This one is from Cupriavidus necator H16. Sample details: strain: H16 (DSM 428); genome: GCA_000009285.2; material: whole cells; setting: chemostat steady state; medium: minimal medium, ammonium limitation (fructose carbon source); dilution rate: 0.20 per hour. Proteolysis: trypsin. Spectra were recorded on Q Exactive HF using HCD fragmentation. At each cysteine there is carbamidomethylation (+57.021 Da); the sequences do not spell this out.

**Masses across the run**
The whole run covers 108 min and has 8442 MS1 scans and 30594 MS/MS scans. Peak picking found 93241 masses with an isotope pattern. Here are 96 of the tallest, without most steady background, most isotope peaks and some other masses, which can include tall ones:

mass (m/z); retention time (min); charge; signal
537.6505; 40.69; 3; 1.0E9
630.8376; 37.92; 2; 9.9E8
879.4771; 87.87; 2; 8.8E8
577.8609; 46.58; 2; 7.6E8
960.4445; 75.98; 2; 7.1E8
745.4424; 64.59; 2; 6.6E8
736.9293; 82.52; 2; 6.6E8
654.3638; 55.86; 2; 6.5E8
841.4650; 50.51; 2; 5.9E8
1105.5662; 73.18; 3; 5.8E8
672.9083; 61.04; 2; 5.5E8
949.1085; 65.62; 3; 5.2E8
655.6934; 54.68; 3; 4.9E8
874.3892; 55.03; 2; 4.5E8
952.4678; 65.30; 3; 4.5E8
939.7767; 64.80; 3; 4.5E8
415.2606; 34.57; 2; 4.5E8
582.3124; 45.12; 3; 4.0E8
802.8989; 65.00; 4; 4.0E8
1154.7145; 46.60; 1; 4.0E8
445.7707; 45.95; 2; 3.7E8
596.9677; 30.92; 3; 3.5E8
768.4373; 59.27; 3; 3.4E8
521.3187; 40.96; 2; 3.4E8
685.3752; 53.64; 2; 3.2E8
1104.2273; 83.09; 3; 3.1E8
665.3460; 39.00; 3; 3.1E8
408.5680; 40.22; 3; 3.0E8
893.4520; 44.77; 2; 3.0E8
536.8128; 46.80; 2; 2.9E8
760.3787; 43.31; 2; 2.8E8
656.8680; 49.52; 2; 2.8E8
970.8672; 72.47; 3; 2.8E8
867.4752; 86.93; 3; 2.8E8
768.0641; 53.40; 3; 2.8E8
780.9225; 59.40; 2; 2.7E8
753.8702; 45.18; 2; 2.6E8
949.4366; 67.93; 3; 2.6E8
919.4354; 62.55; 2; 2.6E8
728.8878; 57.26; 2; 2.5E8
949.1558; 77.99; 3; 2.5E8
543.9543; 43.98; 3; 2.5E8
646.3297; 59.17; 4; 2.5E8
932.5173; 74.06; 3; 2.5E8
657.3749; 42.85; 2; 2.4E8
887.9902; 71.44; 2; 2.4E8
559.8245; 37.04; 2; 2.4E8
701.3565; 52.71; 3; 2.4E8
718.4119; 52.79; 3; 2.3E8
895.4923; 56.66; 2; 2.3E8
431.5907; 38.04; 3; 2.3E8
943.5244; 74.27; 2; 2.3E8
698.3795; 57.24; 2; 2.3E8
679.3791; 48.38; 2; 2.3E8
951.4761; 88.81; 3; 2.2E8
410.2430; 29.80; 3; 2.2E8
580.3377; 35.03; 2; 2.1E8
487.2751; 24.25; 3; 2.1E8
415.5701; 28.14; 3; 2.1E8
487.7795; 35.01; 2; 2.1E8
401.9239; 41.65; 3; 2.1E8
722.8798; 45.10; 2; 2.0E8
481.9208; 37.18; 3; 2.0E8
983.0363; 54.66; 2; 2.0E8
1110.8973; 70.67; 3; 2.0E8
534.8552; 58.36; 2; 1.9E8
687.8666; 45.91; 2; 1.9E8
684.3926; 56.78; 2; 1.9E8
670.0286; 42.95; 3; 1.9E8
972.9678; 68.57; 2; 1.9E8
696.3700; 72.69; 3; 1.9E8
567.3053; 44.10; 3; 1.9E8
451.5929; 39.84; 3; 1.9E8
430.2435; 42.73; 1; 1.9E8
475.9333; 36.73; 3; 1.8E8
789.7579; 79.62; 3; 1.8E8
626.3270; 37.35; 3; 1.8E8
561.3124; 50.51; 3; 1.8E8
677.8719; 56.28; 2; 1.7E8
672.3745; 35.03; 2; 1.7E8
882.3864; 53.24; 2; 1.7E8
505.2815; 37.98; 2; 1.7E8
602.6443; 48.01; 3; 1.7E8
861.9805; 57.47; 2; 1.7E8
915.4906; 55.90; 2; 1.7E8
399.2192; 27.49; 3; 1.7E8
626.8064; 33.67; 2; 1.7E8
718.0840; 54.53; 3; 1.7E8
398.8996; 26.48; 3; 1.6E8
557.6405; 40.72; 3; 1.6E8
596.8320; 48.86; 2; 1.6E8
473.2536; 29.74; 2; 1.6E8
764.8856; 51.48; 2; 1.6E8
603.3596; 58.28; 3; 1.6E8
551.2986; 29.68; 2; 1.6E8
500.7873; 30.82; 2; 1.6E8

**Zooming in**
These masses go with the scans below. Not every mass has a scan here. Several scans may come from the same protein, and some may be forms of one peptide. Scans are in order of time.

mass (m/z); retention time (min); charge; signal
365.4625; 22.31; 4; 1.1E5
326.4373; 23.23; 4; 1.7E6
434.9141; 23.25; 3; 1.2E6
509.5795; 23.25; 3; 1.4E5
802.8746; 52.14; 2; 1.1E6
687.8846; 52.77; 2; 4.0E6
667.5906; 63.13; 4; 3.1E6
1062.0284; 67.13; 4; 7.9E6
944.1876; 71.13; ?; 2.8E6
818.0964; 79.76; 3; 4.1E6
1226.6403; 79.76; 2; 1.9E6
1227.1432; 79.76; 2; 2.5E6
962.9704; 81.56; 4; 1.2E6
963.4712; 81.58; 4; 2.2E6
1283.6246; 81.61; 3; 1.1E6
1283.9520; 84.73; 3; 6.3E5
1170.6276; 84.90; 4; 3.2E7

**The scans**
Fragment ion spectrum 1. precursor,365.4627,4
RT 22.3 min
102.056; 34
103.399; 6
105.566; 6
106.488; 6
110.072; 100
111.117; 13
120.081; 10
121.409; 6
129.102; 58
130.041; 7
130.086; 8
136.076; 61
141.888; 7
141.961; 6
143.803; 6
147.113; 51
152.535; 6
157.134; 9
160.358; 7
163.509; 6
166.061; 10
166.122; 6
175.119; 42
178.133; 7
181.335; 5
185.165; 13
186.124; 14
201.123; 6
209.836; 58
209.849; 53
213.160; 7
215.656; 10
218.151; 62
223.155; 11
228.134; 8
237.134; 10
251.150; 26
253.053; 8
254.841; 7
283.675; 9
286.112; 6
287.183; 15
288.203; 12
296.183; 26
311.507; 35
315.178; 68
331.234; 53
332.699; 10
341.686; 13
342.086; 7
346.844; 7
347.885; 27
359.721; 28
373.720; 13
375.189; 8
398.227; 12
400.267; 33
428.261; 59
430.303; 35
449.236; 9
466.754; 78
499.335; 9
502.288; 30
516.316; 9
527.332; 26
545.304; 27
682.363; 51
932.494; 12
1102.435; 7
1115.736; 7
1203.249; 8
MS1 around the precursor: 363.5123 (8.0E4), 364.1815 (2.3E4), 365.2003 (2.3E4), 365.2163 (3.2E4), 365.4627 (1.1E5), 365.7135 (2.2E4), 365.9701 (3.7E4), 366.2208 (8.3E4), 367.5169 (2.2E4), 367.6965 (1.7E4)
Sequence: RSALVHLHEQIR (prob. 99%)
Protein: Pseudouridine synthase (rluA2, Q0K8L0)
Interpreted peaks:
* 102.056 = imm(E)
* 110.072 = imm(H)
* 175.119 = y1
* 287.183 = a3
* 288.203 = y2
* 311.507 = y7^3
* 315.178 = b3
* 332.699 = b6^2
* 341.686 = y5^2
* 398.227 = y6^2
* 400.267 = a4
* 428.261 = b4
* 466.754 = y7^2
* 499.335 = a5
* 527.332 = b5
* 545.304 = y4
* 682.363 = y5

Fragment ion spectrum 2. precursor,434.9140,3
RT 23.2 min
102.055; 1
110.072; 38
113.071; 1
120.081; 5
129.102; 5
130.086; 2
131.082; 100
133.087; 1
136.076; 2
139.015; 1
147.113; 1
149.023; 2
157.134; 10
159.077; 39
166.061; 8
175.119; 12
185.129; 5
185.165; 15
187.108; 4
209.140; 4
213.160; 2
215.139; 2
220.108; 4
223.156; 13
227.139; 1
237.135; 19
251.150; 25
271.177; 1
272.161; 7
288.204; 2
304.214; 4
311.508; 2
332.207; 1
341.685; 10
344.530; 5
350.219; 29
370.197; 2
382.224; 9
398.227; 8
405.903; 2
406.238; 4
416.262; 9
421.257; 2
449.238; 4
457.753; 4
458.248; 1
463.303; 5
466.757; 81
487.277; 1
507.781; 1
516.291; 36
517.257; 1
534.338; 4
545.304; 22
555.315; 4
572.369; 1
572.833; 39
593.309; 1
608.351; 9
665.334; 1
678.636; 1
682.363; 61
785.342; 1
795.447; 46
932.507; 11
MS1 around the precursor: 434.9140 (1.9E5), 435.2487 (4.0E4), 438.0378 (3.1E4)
Relative to scan 1, this peptide measures about 156.10 Da lighter. Shared peaks include scan 1's y1, y2, y4, y5, y5^2, y6^2 and y7^2. Shifted by that mass: scan 1's b3 to 159.077 (b2 here), b4 to 272.161 (b3 here).
Sequence: SALVHLHEQIR (prob. 99%)
Protein: Pseudouridine synthase (rluA2, Q0K8L0)
Interpreted peaks:
* 102.055 = imm(E)
* 110.072 = imm(H)
* 131.082 = a2
* 157.134 = AL-CO internal
* 159.077 = b2
* 175.119 = y1
* 185.129 = AL internal
* 185.165 = LV-CO internal
* 209.140 = VH-CO internal
* 213.160 = LV internal
* 223.156 = HL-CO internal
* 237.135 = VH internal
* 251.150 = HL internal
* 271.177 = y2-NH3
* 272.161 = b3
* 288.204 = y2
* 341.685 = y5^2
* 344.530 = y8^3
* 350.219 = LVH internal
* 382.224 = y9^3
* 398.227 = y6^2
* 405.903 = y10^3
* 416.262 = y3
* 421.257 = ALVH internal
* 457.753 = y7-H2O^2
* 458.248 = y7-NH3^2
* 463.303 = LVHL internal
* 466.757 = y7^2
* 487.277 = VHLH internal
* 507.781 = y8-NH3^2
* 516.291 = y8^2
* 545.304 = y4
* 572.833 = y9^2
* 608.351 = y10^2
* 665.334 = y5-NH3
* 682.363 = y5
* 795.447 = y6
* 932.507 = y7

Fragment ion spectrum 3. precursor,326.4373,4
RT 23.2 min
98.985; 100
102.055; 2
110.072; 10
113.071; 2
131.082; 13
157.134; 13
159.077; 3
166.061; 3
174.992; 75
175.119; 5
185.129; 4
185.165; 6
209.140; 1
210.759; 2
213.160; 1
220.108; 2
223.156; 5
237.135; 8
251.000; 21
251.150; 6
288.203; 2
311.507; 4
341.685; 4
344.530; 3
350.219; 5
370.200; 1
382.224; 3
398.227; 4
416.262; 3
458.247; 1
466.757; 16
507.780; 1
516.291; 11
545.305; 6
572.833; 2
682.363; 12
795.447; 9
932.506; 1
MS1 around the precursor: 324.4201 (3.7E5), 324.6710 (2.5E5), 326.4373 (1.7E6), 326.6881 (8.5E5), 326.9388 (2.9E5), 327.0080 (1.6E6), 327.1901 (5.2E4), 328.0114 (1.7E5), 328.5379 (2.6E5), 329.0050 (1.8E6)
Same neutral mass as scan 2, at another charge and at about the same time. The peaks in common include scan 2's y6, y6^2, y7, y7^2, y8^2, y8^3, y9^2 and y9^3.
Sequence: SALVHLHEQIR (prob. 99%)
Protein: Pseudouridine synthase (rluA2, Q0K8L0)
Interpreted peaks:
* 102.055 = imm(E)
* 110.072 = imm(H)
* 131.082 = a2
* 159.077 = b2
* 175.119 = y1
* 288.203 = y2
* 311.507 = y7^3
* 341.685 = y5^2
* 344.530 = y8^3
* 350.219 = LVH internal
* 382.224 = y9^3
* 398.227 = y6^2
* 416.262 = y3
* 458.247 = y7-NH3^2
* 466.757 = y7^2
* 507.780 = y8-NH3^2
* 516.291 = y8^2
* 545.305 = y4
* 572.833 = y9^2
* 682.363 = y5
* 795.447 = y6
* 932.506 = y7

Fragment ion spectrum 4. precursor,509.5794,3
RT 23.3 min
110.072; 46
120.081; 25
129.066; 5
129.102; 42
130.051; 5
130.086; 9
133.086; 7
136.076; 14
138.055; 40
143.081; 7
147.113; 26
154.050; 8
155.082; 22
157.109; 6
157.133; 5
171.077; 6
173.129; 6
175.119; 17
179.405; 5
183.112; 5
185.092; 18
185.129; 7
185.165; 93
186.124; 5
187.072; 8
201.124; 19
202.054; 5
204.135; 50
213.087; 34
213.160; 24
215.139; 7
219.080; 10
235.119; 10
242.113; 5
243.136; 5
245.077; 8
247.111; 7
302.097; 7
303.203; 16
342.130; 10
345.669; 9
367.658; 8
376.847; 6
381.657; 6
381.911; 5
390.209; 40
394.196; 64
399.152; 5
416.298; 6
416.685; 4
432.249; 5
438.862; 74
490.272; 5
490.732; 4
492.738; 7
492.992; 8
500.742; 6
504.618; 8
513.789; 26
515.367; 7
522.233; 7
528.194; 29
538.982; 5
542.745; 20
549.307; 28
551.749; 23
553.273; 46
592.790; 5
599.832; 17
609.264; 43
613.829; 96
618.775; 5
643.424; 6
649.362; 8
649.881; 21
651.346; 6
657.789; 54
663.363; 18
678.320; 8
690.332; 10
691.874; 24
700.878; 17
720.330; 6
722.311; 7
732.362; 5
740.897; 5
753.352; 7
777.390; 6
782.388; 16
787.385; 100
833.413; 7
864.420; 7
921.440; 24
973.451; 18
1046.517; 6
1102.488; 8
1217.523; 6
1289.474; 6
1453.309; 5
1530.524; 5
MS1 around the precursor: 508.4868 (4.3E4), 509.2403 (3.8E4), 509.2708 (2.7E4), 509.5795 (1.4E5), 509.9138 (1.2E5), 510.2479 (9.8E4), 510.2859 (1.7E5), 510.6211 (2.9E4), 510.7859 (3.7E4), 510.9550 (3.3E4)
Sequence: LVPDEGEPHYGASR (prob. 99%)
Protein: GntR family transcriptional regulator (H16_A2633, Q0K8F6)
Interpreted peaks:
* 110.072 = imm(H)
* 136.076 = imm(Y)
* 157.109 = y1-H2O
* 175.119 = y1
* 185.165 = a2
* 213.160 = b2
* 302.097 = DEG internal
* 342.130 = PDE internal
* 345.669 = y6^2
* 390.209 = y4
* 394.196 = y7^2
* 399.152 = PDEG internal
* 438.862 = y12^3
* 528.194 = PDEGE internal
* 542.745 = y10-H2O^2
* 551.749 = y10^2
* 553.273 = y5
* 609.264 = y11^2
* 657.789 = y12^2
* 690.332 = y6
* 787.385 = y7
* 973.451 = y9
* 1102.488 = y10
* 1217.523 = y11

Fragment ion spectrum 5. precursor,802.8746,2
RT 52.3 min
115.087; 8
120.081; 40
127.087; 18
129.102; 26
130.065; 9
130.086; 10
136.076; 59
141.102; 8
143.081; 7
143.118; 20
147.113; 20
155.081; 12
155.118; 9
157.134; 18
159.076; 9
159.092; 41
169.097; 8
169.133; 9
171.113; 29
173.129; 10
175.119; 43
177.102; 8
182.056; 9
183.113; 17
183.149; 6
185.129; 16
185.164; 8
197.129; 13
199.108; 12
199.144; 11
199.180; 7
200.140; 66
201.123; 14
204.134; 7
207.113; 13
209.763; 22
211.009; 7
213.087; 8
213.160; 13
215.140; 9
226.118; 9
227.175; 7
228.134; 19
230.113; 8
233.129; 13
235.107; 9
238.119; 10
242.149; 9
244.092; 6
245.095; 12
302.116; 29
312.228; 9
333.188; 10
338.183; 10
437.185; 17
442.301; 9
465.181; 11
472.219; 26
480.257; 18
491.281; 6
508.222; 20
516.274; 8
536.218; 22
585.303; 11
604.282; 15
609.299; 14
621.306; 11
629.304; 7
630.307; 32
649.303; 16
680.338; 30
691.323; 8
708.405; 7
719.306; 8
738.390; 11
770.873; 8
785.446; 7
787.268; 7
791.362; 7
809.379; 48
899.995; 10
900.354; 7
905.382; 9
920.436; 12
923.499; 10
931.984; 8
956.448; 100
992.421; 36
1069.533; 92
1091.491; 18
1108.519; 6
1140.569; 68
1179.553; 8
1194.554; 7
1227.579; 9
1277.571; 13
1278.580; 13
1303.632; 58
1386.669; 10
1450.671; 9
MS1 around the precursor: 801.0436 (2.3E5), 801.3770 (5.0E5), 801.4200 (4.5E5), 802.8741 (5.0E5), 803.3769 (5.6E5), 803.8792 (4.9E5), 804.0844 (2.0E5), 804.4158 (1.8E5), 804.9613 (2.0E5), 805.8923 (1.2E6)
Sequence: GPM[+15.9949]YALFEAEFGTR (prob. 99%)
Protein: GntR family transcriptional regulator (H16_A2633, Q0K8F6)
Interpreted peaks:
* 120.081 = imm(F)
* 127.087 = a2
* 136.076 = imm(Y)
* 155.081 = b2
* 157.134 = AL-CO internal
* 159.076 = GT internal
* 175.119 = y1
* 185.129 = AL internal
* 207.113 = YA-CO internal
* 235.107 = YA internal
* 238.119 = b3-CH4SO
* 245.095 = PM[+15.9949] internal
* 302.116 = b3
* 333.188 = y3
* 437.185 = a4
* 465.181 = b4
* 472.219 = b5-CH4SO
* 480.257 = y4
* 508.222 = a5
* 536.218 = b5
* 585.303 = b6-CH4SO
* 609.299 = y5
* 621.306 = a6
* 649.303 = b6
* 680.338 = y6
* 770.873 = prec-CH4SO^2
* 791.362 = y7-H2O
* 809.379 = y7
* 956.448 = y8
* 1069.533 = y9
* 1140.569 = y10
* 1303.632 = y11
* 1386.669 = y12-CH4SO
* 1450.671 = y12

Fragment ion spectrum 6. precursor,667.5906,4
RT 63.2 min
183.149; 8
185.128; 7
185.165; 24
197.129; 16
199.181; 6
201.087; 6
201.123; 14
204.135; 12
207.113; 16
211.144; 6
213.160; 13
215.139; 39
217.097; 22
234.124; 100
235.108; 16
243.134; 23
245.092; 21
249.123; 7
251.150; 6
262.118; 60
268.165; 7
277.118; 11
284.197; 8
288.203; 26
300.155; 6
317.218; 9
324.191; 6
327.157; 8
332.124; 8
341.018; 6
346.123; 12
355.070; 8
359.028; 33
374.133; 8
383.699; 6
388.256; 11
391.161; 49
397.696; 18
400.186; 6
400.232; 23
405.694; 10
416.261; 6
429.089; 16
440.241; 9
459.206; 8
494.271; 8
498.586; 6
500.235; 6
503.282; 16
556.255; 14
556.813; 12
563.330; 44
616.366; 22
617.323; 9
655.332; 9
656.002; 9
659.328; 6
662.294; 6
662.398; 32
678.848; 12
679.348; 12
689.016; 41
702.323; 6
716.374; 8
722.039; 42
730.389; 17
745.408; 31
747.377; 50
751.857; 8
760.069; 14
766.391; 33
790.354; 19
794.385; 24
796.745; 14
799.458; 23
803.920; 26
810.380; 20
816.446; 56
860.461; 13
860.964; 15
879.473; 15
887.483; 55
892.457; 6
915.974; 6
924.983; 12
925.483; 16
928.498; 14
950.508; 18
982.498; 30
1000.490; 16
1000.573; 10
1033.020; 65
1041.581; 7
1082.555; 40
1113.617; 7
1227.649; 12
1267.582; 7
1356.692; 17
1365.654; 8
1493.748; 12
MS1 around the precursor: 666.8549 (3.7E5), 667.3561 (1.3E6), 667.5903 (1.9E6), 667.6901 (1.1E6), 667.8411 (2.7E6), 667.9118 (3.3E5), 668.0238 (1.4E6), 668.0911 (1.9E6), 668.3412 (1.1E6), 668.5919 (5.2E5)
Sequence: NFEIVTDELLHEDALEHVFQLR (prob. 99%)
Protein: FadR family transcriptional regulator (H16_B2479, Q0JYB3)
Interpreted peaks:
* 185.128 = AL internal
* 185.165 = IV-CO internal
* 201.123 = VT internal
* 213.160 = IV internal
* 215.139 = EI-CO internal
* 234.124 = a2
* 243.134 = EI internal
* 245.092 = b2-NH3
* 249.123 = FE-CO internal
* 251.150 = LH internal
* 262.118 = b2
* 277.118 = FE internal
* 288.203 = y2
* 300.155 = DAL internal
* 346.123 = TDE internal
* 374.133 = b3-NH3
* 391.161 = b3
* 400.232 = y6^2
* 416.261 = y3
* 459.206 = TDEL internal
* 498.586 = y12^3
* 556.813 = y9^2
* 563.330 = y4
* 655.332 = y16^3
* 662.398 = y5
* 678.848 = y11^2
* 679.348 = y11^2 iso1
* 689.016 = y17^3
* 722.039 = y18^3
* 747.377 = y12^2
* 799.458 = y6
* 803.920 = y13^2
* 860.461 = y14^2
* 860.964 = y14^2 iso1
* 915.974 = y15-H2O^2
* 924.983 = y15^2
* 925.483 = y15^2 iso1
* 928.498 = y7
* 982.498 = y16^2
* 1033.020 = y17^2
* 1041.581 = y8
* 1082.555 = y18^2
* 1227.649 = y10
* 1356.692 = y11
* 1493.748 = y12
Probably co-isolated: YAPVACAGPLLAAEIDALGK, charge 3, m/z 667.36; its peaks: y2 204.135, b2 235.108, y3 317.218, y4 388.256, y5 503.282, y6 616.366, b6 662.294, y7 745.408, b8 790.354, y8 816.446, y9 887.483, b10 1000.490

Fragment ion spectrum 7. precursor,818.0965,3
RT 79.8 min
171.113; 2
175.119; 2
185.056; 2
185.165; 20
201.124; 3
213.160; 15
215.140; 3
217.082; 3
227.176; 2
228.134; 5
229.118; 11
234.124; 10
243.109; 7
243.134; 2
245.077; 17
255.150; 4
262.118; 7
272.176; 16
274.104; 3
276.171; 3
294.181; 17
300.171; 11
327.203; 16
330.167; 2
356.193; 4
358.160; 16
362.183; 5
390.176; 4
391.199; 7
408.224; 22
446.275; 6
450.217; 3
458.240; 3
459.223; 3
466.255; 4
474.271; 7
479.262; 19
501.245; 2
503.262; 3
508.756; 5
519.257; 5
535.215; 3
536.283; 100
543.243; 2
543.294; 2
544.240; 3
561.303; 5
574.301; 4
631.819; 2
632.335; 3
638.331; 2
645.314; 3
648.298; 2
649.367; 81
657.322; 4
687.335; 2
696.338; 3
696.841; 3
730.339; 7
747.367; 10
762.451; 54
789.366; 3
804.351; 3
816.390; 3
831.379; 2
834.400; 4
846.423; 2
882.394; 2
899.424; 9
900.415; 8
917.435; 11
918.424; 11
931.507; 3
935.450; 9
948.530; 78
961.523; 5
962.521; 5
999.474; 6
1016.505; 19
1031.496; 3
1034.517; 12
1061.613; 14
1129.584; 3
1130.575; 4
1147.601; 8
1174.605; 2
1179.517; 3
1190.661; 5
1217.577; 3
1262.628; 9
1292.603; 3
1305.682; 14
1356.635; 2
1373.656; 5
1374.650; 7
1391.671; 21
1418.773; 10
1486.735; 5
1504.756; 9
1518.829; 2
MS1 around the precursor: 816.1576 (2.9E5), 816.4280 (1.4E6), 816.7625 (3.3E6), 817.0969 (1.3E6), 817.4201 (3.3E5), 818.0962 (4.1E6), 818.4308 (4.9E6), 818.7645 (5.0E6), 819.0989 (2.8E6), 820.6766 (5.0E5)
Sequence: VLNFSGESTVLDEIWLLGANFK (prob. 99%)
Protein: GntR family transcriptional regulator (H16_A2633, Q0K8F6)
Interpreted peaks:
* 171.113 = LG internal
* 185.165 = a2
* 201.124 = TV internal
* 213.160 = b2
* 215.140 = EI-CO internal
* 217.082 = ES internal
* 227.176 = LL internal
* 228.134 = LN internal
* 229.118 = LD internal
* 234.124 = NF-CO internal
* 243.109 = GAN internal
* 243.134 = EI internal
* 245.077 = DE internal
* 262.118 = NF internal
* 272.176 = IW-CO internal
* 274.104 = SGE internal
* 276.171 = y2-H2O
* 294.181 = y2
* 300.171 = IW internal
* 327.203 = b3
* 356.193 = LGAN internal
* 358.160 = LDE internal
* 390.176 = GANF internal
* 391.199 = y3-NH3
* 408.224 = y3
* 446.275 = a4
* 466.255 = y8-NH3^2
* 474.271 = b4
* 479.262 = y4
* 519.257 = y5-NH3
* 536.283 = y5
* 543.294 = b5-H2O
* 544.240 = DEIW internal
* 561.303 = b5
* 632.335 = y6-NH3
* 649.367 = y6
* 730.339 = b7-NH3
* 747.367 = b7
* 762.451 = y7
* 816.390 = b8-H2O
* 834.400 = b8
* 917.435 = b9-H2O
* 918.424 = b9-NH3
* 931.507 = y8-NH3
* 935.450 = b9
* 948.530 = y8
* 1016.505 = b10-H2O
* 1034.517 = b10
* 1061.613 = y9
* 1129.584 = b11-H2O
* 1130.575 = b11-NH3
* 1147.601 = b11
* 1190.661 = y10
* 1262.628 = b12
* 1305.682 = y11
* 1373.656 = b13-H2O
* 1374.650 = b13-NH3
* 1391.671 = b13
* 1418.773 = y12
* 1486.735 = b14-H2O
* 1504.756 = b14

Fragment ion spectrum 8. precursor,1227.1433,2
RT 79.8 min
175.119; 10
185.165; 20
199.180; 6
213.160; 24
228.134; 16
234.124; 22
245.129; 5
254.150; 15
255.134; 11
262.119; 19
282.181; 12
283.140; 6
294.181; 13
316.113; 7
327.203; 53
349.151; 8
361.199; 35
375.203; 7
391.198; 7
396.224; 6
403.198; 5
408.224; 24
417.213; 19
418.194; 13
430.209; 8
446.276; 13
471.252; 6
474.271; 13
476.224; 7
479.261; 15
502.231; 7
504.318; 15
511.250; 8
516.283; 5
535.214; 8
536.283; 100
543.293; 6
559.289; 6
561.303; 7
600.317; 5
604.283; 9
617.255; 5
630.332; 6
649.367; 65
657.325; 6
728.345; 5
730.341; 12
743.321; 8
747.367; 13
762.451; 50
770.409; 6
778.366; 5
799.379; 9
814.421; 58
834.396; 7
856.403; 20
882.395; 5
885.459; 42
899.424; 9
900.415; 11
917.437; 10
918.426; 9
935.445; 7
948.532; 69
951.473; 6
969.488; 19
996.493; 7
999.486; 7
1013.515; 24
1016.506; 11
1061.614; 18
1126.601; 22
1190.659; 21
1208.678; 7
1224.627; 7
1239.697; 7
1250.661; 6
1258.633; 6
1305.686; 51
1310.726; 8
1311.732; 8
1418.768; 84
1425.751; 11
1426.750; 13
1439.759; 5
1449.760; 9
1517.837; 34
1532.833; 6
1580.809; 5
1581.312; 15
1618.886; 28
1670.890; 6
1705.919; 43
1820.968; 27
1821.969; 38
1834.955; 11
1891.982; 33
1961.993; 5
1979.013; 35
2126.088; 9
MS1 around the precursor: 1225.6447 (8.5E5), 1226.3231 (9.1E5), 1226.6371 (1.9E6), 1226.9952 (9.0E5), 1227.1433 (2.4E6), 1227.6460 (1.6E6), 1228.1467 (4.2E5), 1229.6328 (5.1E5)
Sequence: VLNFSGESTVLDEIWLLGANFK picked at isotope +1 (prob. 99%)
Protein: GntR family transcriptional regulator (H16_A2633, Q0K8F6)
Interpreted peaks:
* 185.165 = a2
* 213.160 = b2
* 228.134 = LN internal
* 234.124 = NF-CO internal
* 262.119 = NF internal
* 294.181 = y2
* 327.203 = b3
* 349.151 = NFS internal
* 375.203 = LNF internal
* 391.198 = y3-NH3
* 408.224 = y3
* 446.276 = a4
* 474.271 = b4
* 479.261 = y4
* 536.283 = y5
* 543.293 = b5-H2O
* 561.303 = b5
* 600.317 = b6-H2O
* 649.367 = y6
* 730.341 = b7-NH3
* 747.367 = b7
* 762.451 = y7
* 834.396 = b8
* 917.437 = b9-H2O
* 918.426 = b9-NH3
* 935.445 = b9
* 948.532 = y8
* 1016.506 = b10-H2O
* 1061.614 = y9
* 1190.659 = y10
* 1305.686 = y11
* 1418.768 = y12
* 1517.837 = y13
* 1618.886 = y14
* 1705.919 = y15
* 1834.955 = y16
* 1891.982 = y17
* 1961.993 = y18-NH3
* 1979.013 = y18
* 2126.088 = y19

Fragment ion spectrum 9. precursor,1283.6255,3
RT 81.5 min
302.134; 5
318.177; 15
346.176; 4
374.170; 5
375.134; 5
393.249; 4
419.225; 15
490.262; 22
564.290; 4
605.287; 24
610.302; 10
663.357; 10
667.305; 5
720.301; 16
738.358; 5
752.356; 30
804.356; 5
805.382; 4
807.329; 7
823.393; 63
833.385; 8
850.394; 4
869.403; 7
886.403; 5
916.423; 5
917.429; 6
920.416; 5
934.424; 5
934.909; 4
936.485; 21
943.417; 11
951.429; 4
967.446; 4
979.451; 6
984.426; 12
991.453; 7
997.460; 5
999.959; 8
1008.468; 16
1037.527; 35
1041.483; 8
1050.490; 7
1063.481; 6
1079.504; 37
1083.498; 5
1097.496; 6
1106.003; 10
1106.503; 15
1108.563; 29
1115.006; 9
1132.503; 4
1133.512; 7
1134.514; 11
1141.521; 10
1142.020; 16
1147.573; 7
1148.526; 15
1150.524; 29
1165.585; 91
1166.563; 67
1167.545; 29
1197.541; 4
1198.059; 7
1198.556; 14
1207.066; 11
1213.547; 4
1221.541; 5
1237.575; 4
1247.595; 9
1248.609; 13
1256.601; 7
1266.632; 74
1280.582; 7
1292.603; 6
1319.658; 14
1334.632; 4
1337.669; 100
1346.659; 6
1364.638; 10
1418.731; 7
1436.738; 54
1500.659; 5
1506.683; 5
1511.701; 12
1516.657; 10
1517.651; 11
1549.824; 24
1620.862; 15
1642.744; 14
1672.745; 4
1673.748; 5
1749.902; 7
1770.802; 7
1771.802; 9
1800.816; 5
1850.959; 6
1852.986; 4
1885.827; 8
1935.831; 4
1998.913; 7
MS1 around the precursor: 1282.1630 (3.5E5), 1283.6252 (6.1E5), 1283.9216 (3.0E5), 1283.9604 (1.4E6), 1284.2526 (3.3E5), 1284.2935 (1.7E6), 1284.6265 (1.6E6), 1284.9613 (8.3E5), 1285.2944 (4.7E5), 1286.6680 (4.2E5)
Sequence: AQGAVHVCNAASPTFMQDLTEALVATGATIAFDATGGGK (prob. 99%)
Protein: NADH oxidase (H16_B0332, Q0K4E2)
Interpreted peaks:
* 302.134 = TEA internal
* 318.177 = y4
* 346.176 = PTF internal
* 375.134 = MQD internal
* 419.225 = y5
* 490.262 = y6
* 564.290 = b6
* 605.287 = y7
* 663.357 = b7
* 720.301 = PTFMQD internal
* 752.356 = y8
* 805.382 = b8-H2O
* 823.393 = b8
* 934.909 = b18-NH3^2
* 936.485 = y10
* 943.417 = b18^2
* 999.959 = b19^2
* 1008.468 = b10
* 1037.527 = y11
* 1041.483 = b20-H2O^2
* 1050.490 = b20^2
* 1079.504 = b11
* 1106.003 = b21-H2O^2
* 1106.503 = b21-NH3^2
* 1108.563 = y12
* 1115.006 = b21^2
* 1141.521 = b22-H2O^2
* 1142.020 = b22-NH3^2
* 1147.573 = y13-H2O
* 1148.526 = b12-H2O
* 1150.524 = b22^2
* 1165.585 = y13
* 1198.059 = b23-H2O^2
* 1198.556 = b23-NH3^2
* 1207.066 = b23^2
* 1247.595 = b24-H2O^2
* 1256.601 = b24^2
* 1266.632 = y14
* 1319.658 = y15-H2O
* 1337.669 = y15
* 1364.638 = b14
* 1418.731 = y16-H2O
* 1436.738 = y16
* 1511.701 = b15
* 1549.824 = y17
* 1620.862 = y18
* 1642.744 = b16
* 1749.902 = y19
* 1770.802 = b17
* 1771.802 = b17 iso1
* 1850.959 = y20
* 1885.827 = b18
* 1998.913 = b19

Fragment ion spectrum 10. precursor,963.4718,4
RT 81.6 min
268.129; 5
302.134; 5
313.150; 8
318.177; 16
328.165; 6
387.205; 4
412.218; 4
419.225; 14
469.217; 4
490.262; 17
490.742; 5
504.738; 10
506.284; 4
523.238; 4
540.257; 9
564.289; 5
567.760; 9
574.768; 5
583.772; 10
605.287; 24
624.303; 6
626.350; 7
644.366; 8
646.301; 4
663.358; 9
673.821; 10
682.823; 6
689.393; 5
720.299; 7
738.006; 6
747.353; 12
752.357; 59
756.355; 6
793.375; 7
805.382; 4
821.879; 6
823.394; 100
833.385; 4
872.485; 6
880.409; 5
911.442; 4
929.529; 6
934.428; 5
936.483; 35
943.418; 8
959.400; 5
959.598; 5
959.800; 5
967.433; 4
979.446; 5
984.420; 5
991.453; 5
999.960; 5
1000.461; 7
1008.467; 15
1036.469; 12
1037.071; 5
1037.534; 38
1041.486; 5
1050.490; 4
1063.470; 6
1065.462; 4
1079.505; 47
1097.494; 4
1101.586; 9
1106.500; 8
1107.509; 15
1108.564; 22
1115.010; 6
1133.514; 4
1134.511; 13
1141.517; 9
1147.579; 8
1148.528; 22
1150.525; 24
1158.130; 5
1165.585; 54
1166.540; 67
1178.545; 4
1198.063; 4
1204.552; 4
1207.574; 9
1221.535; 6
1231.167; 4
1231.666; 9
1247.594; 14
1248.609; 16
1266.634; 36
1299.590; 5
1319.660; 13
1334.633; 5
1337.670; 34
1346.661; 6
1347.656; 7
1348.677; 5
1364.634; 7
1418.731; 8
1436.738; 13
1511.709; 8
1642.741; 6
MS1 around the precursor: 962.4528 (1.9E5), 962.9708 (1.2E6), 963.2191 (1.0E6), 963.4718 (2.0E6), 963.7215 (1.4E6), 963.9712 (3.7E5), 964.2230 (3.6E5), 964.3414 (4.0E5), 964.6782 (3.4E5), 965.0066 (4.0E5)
Sequence: AQGAVHVCNAASPTFMQDLTEALVATGATIAFDATGGGK picked at isotope +2 (prob. 99%)
Protein: NADH oxidase (H16_B0332, Q0K4E2)
Interpreted peaks:
* 302.134 = TEA internal
* 318.177 = y4
* 328.165 = b4
* 419.225 = y5
* 469.217 = b9^2
* 490.262 = y6
* 504.738 = b10^2
* 540.257 = b11^2
* 564.289 = b6
* 574.768 = b12-H2O^2
* 583.772 = b12^2
* 605.287 = y7
* 663.358 = b7
* 673.821 = b14-H2O^2
* 682.823 = b14^2
* 720.299 = PTFMQD internal
* 747.353 = b15-H2O^2
* 752.357 = y8
* 756.355 = b15^2
* 805.382 = b8-H2O
* 821.879 = b16^2
* 823.394 = b8
* 936.483 = y10
* 943.418 = b18^2
* 999.960 = b19^2
* 1000.461 = b19^2 iso1
* 1008.467 = b10
* 1037.534 = y11
* 1041.486 = b20-H2O^2
* 1050.490 = b20^2
* 1079.505 = b11
* 1106.500 = b21-NH3^2
* 1108.564 = y12
* 1115.010 = b21^2
* 1141.517 = b22-H2O^2
* 1147.579 = y13-H2O
* 1148.528 = b12-H2O
* 1150.525 = b22^2
* 1165.585 = y13
* 1166.540 = b12
* 1198.063 = b23-H2O^2
* 1247.594 = b24-H2O^2
* 1266.634 = y14
* 1319.660 = y15-H2O
* 1337.670 = y15
* 1364.634 = b14
* 1418.731 = y16-H2O
* 1436.738 = y16
* 1511.709 = b15
* 1642.741 = b16

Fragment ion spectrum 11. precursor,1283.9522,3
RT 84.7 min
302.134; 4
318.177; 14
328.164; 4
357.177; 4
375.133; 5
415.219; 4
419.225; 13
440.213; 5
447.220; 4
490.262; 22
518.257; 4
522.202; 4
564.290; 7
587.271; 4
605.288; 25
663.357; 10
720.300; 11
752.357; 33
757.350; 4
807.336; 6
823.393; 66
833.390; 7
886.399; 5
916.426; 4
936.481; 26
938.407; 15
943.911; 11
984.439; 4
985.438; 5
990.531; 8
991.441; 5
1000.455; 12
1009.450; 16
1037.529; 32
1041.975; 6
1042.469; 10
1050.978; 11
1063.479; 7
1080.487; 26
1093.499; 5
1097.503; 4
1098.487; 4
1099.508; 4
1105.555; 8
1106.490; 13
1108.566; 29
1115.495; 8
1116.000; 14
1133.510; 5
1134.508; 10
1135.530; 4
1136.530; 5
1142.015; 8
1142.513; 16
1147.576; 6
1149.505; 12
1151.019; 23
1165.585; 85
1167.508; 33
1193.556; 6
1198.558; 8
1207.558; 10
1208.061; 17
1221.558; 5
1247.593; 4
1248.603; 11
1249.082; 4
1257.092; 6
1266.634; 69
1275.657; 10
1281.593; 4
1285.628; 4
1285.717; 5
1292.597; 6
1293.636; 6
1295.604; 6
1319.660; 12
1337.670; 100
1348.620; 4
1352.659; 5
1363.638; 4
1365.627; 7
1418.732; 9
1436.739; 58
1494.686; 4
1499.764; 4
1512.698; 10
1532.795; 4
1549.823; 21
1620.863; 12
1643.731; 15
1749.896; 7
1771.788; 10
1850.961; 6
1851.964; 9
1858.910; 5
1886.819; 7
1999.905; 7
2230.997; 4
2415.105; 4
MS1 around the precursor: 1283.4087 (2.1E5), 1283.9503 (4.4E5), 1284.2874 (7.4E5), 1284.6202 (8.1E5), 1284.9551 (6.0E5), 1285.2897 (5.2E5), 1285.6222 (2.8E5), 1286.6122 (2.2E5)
Compared with scan 9, the neutral mass is about 0.98 Da heavier. Shared peaks include scan 9's y13, y14, y15, y16, y17, y18, y19 and y20. Moved by the same mass: that scan's b10 to 1009.450, b11 to 1080.487, b14 to 1365.627, b15 to 1512.698, b16 to 1643.731.
Sequence: AQGAVHVCN[+0.9840]AASPTFMQDLTEALVATGATIAFDATGGGK (prob. 99%)
Protein: NADH oxidase (H16_B0332, Q0K4E2)
Interpreted peaks:
* 302.134 = TEA internal
* 318.177 = y4
* 328.164 = b4
* 357.177 = QDL internal
* 375.133 = VCN[+0.9840] internal
* 415.219 = LTEA internal
* 419.225 = y5
* 490.262 = y6
* 522.202 = FMQD internal
* 564.290 = b6
* 605.288 = y7
* 663.357 = b7
* 720.300 = PTFMQD internal
* 752.357 = y8
* 823.393 = b8
* 886.399 = b17^2
* 936.481 = y10
* 938.407 = b9
* 943.911 = b18^2
* 991.441 = b10-H2O
* 1000.455 = b19^2
* 1009.450 = b10
* 1037.529 = y11
* 1041.975 = b20-H2O^2
* 1042.469 = b20-NH3^2
* 1050.978 = b20^2
* 1080.487 = b11
* 1106.490 = b21-H2O^2
* 1108.566 = y12
* 1115.495 = b21^2
* 1116.000 = b21^2 iso1
* 1142.015 = b22-H2O^2
* 1142.513 = b22-NH3^2
* 1147.576 = y13-H2O
* 1149.505 = b12-H2O
* 1151.019 = b22^2
* 1165.585 = y13
* 1198.558 = b23-H2O^2
* 1207.558 = b23^2
* 1208.061 = b23^2 iso1
* 1257.092 = b24^2
* 1266.634 = y14
* 1293.636 = y26^2
* 1319.660 = y15-H2O
* 1337.670 = y15
* 1365.627 = b14
* 1418.732 = y16-H2O
* 1436.739 = y16
* 1494.686 = b15-H2O
* 1512.698 = b15
* 1532.795 = y17-NH3
* 1549.823 = y17
* 1620.863 = y18
* 1643.731 = b16
* 1749.896 = y19
* 1771.788 = b17
* 1850.961 = y20
* 1851.964 = y20 iso1
* 1886.819 = b18
* 1999.905 = b19

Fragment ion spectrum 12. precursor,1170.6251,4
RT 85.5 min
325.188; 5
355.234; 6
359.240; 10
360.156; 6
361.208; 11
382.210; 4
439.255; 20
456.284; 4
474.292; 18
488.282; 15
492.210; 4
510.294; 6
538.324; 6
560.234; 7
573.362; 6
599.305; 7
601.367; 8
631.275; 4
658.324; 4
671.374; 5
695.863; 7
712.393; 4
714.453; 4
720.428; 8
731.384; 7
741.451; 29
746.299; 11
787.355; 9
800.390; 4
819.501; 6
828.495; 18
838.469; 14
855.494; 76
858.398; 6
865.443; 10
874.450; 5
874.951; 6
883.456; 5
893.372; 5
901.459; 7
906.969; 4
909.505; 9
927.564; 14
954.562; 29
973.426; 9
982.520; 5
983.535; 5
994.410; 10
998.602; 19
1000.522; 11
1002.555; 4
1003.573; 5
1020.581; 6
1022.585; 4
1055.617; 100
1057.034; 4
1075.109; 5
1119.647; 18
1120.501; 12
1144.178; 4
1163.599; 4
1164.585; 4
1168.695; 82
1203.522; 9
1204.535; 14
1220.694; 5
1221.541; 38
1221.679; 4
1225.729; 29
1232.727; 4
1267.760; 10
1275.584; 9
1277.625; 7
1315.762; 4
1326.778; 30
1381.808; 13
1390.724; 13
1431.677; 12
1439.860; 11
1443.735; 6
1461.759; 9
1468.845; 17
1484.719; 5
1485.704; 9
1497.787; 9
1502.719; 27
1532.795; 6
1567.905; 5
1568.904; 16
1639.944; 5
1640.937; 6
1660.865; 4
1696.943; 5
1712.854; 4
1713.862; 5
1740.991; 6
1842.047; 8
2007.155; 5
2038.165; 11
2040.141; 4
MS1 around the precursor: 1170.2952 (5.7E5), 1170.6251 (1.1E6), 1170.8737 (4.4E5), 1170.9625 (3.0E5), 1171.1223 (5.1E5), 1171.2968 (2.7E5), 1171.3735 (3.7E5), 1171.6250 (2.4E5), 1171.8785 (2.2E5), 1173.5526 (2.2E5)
Sequence: not identified
Several fragments fit a peptide of similar m/z: NLPFDAEADFTPIAPLVEVSNVLTVNPAVLDVK, charge 3, m/z 1169.96; its peaks: b3 325.188, y3 361.208, y4 474.292, y5 573.362, b6 658.324, y7 741.451, y8 855.494, b8 858.398, y9 954.562, b9 973.426, b10 1120.501, y11 1168.695, b11 1221.541, y12 1267.760, y13 1381.808, b13 1431.677, y14 1468.845, b14 1502.719, y15 1567.905, y16 1696.943, b16 1712.854

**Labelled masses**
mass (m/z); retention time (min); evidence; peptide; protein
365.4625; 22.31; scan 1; RSALVHLHEQIR; rluA2
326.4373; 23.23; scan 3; SALVHLHEQIR; rluA2
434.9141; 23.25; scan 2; SALVHLHEQIR; rluA2
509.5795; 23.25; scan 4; LVPDEGEPHYGASR; GntR family transcriptional regulator (Q0K8F6)
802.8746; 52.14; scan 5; GPM[+15.9949]YALFEAEFGTR; GntR family transcriptional regulator (Q0K8F6)
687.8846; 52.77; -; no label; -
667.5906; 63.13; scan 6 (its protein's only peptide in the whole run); NFEIVTDELLHEDALEHVFQLR; FadR family transcriptional regulator (Q0JYB3) (rests on one peptide)
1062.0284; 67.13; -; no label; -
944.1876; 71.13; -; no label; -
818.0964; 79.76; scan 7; VLNFSGESTVLDEIWLLGANFK; GntR family transcriptional regulator (Q0K8F6)
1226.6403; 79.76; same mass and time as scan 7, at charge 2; VLNFSGESTVLDEIWLLGANFK; GntR family transcriptional regulator (Q0K8F6)
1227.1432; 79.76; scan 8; VLNFSGESTVLDEIWLLGANFK picked at isotope +1; GntR family transcriptional regulator (Q0K8F6)
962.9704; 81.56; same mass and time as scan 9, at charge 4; AQGAVHVCNAASPTFMQDLTEALVATGATIAFDATGGGK; NADH oxidase (Q0K4E2)
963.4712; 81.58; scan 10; AQGAVHVCNAASPTFMQDLTEALVATGATIAFDATGGGK picked at isotope +2; NADH oxidase (Q0K4E2)
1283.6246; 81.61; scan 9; AQGAVHVCNAASPTFMQDLTEALVATGATIAFDATGGGK; NADH oxidase (Q0K4E2)
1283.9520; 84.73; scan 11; AQGAVHVCN[+0.9840]AASPTFMQDLTEALVATGATIAFDATGGGK; NADH oxidase (Q0K4E2)
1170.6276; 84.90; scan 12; no label; -

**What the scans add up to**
- Scans 1, 2 and 3: 2 peptides of Pseudouridine synthase (rluA2, Q0K8L0). These scans cover residues 167-178 of its 334 residues.
- Scans 4, 5, 7 and 8: 3 peptides of GntR family transcriptional regulator (H16_A2633, Q0K8F6). These scans cover residues 140-153, 184-205 and 217-230 of its 293 residues.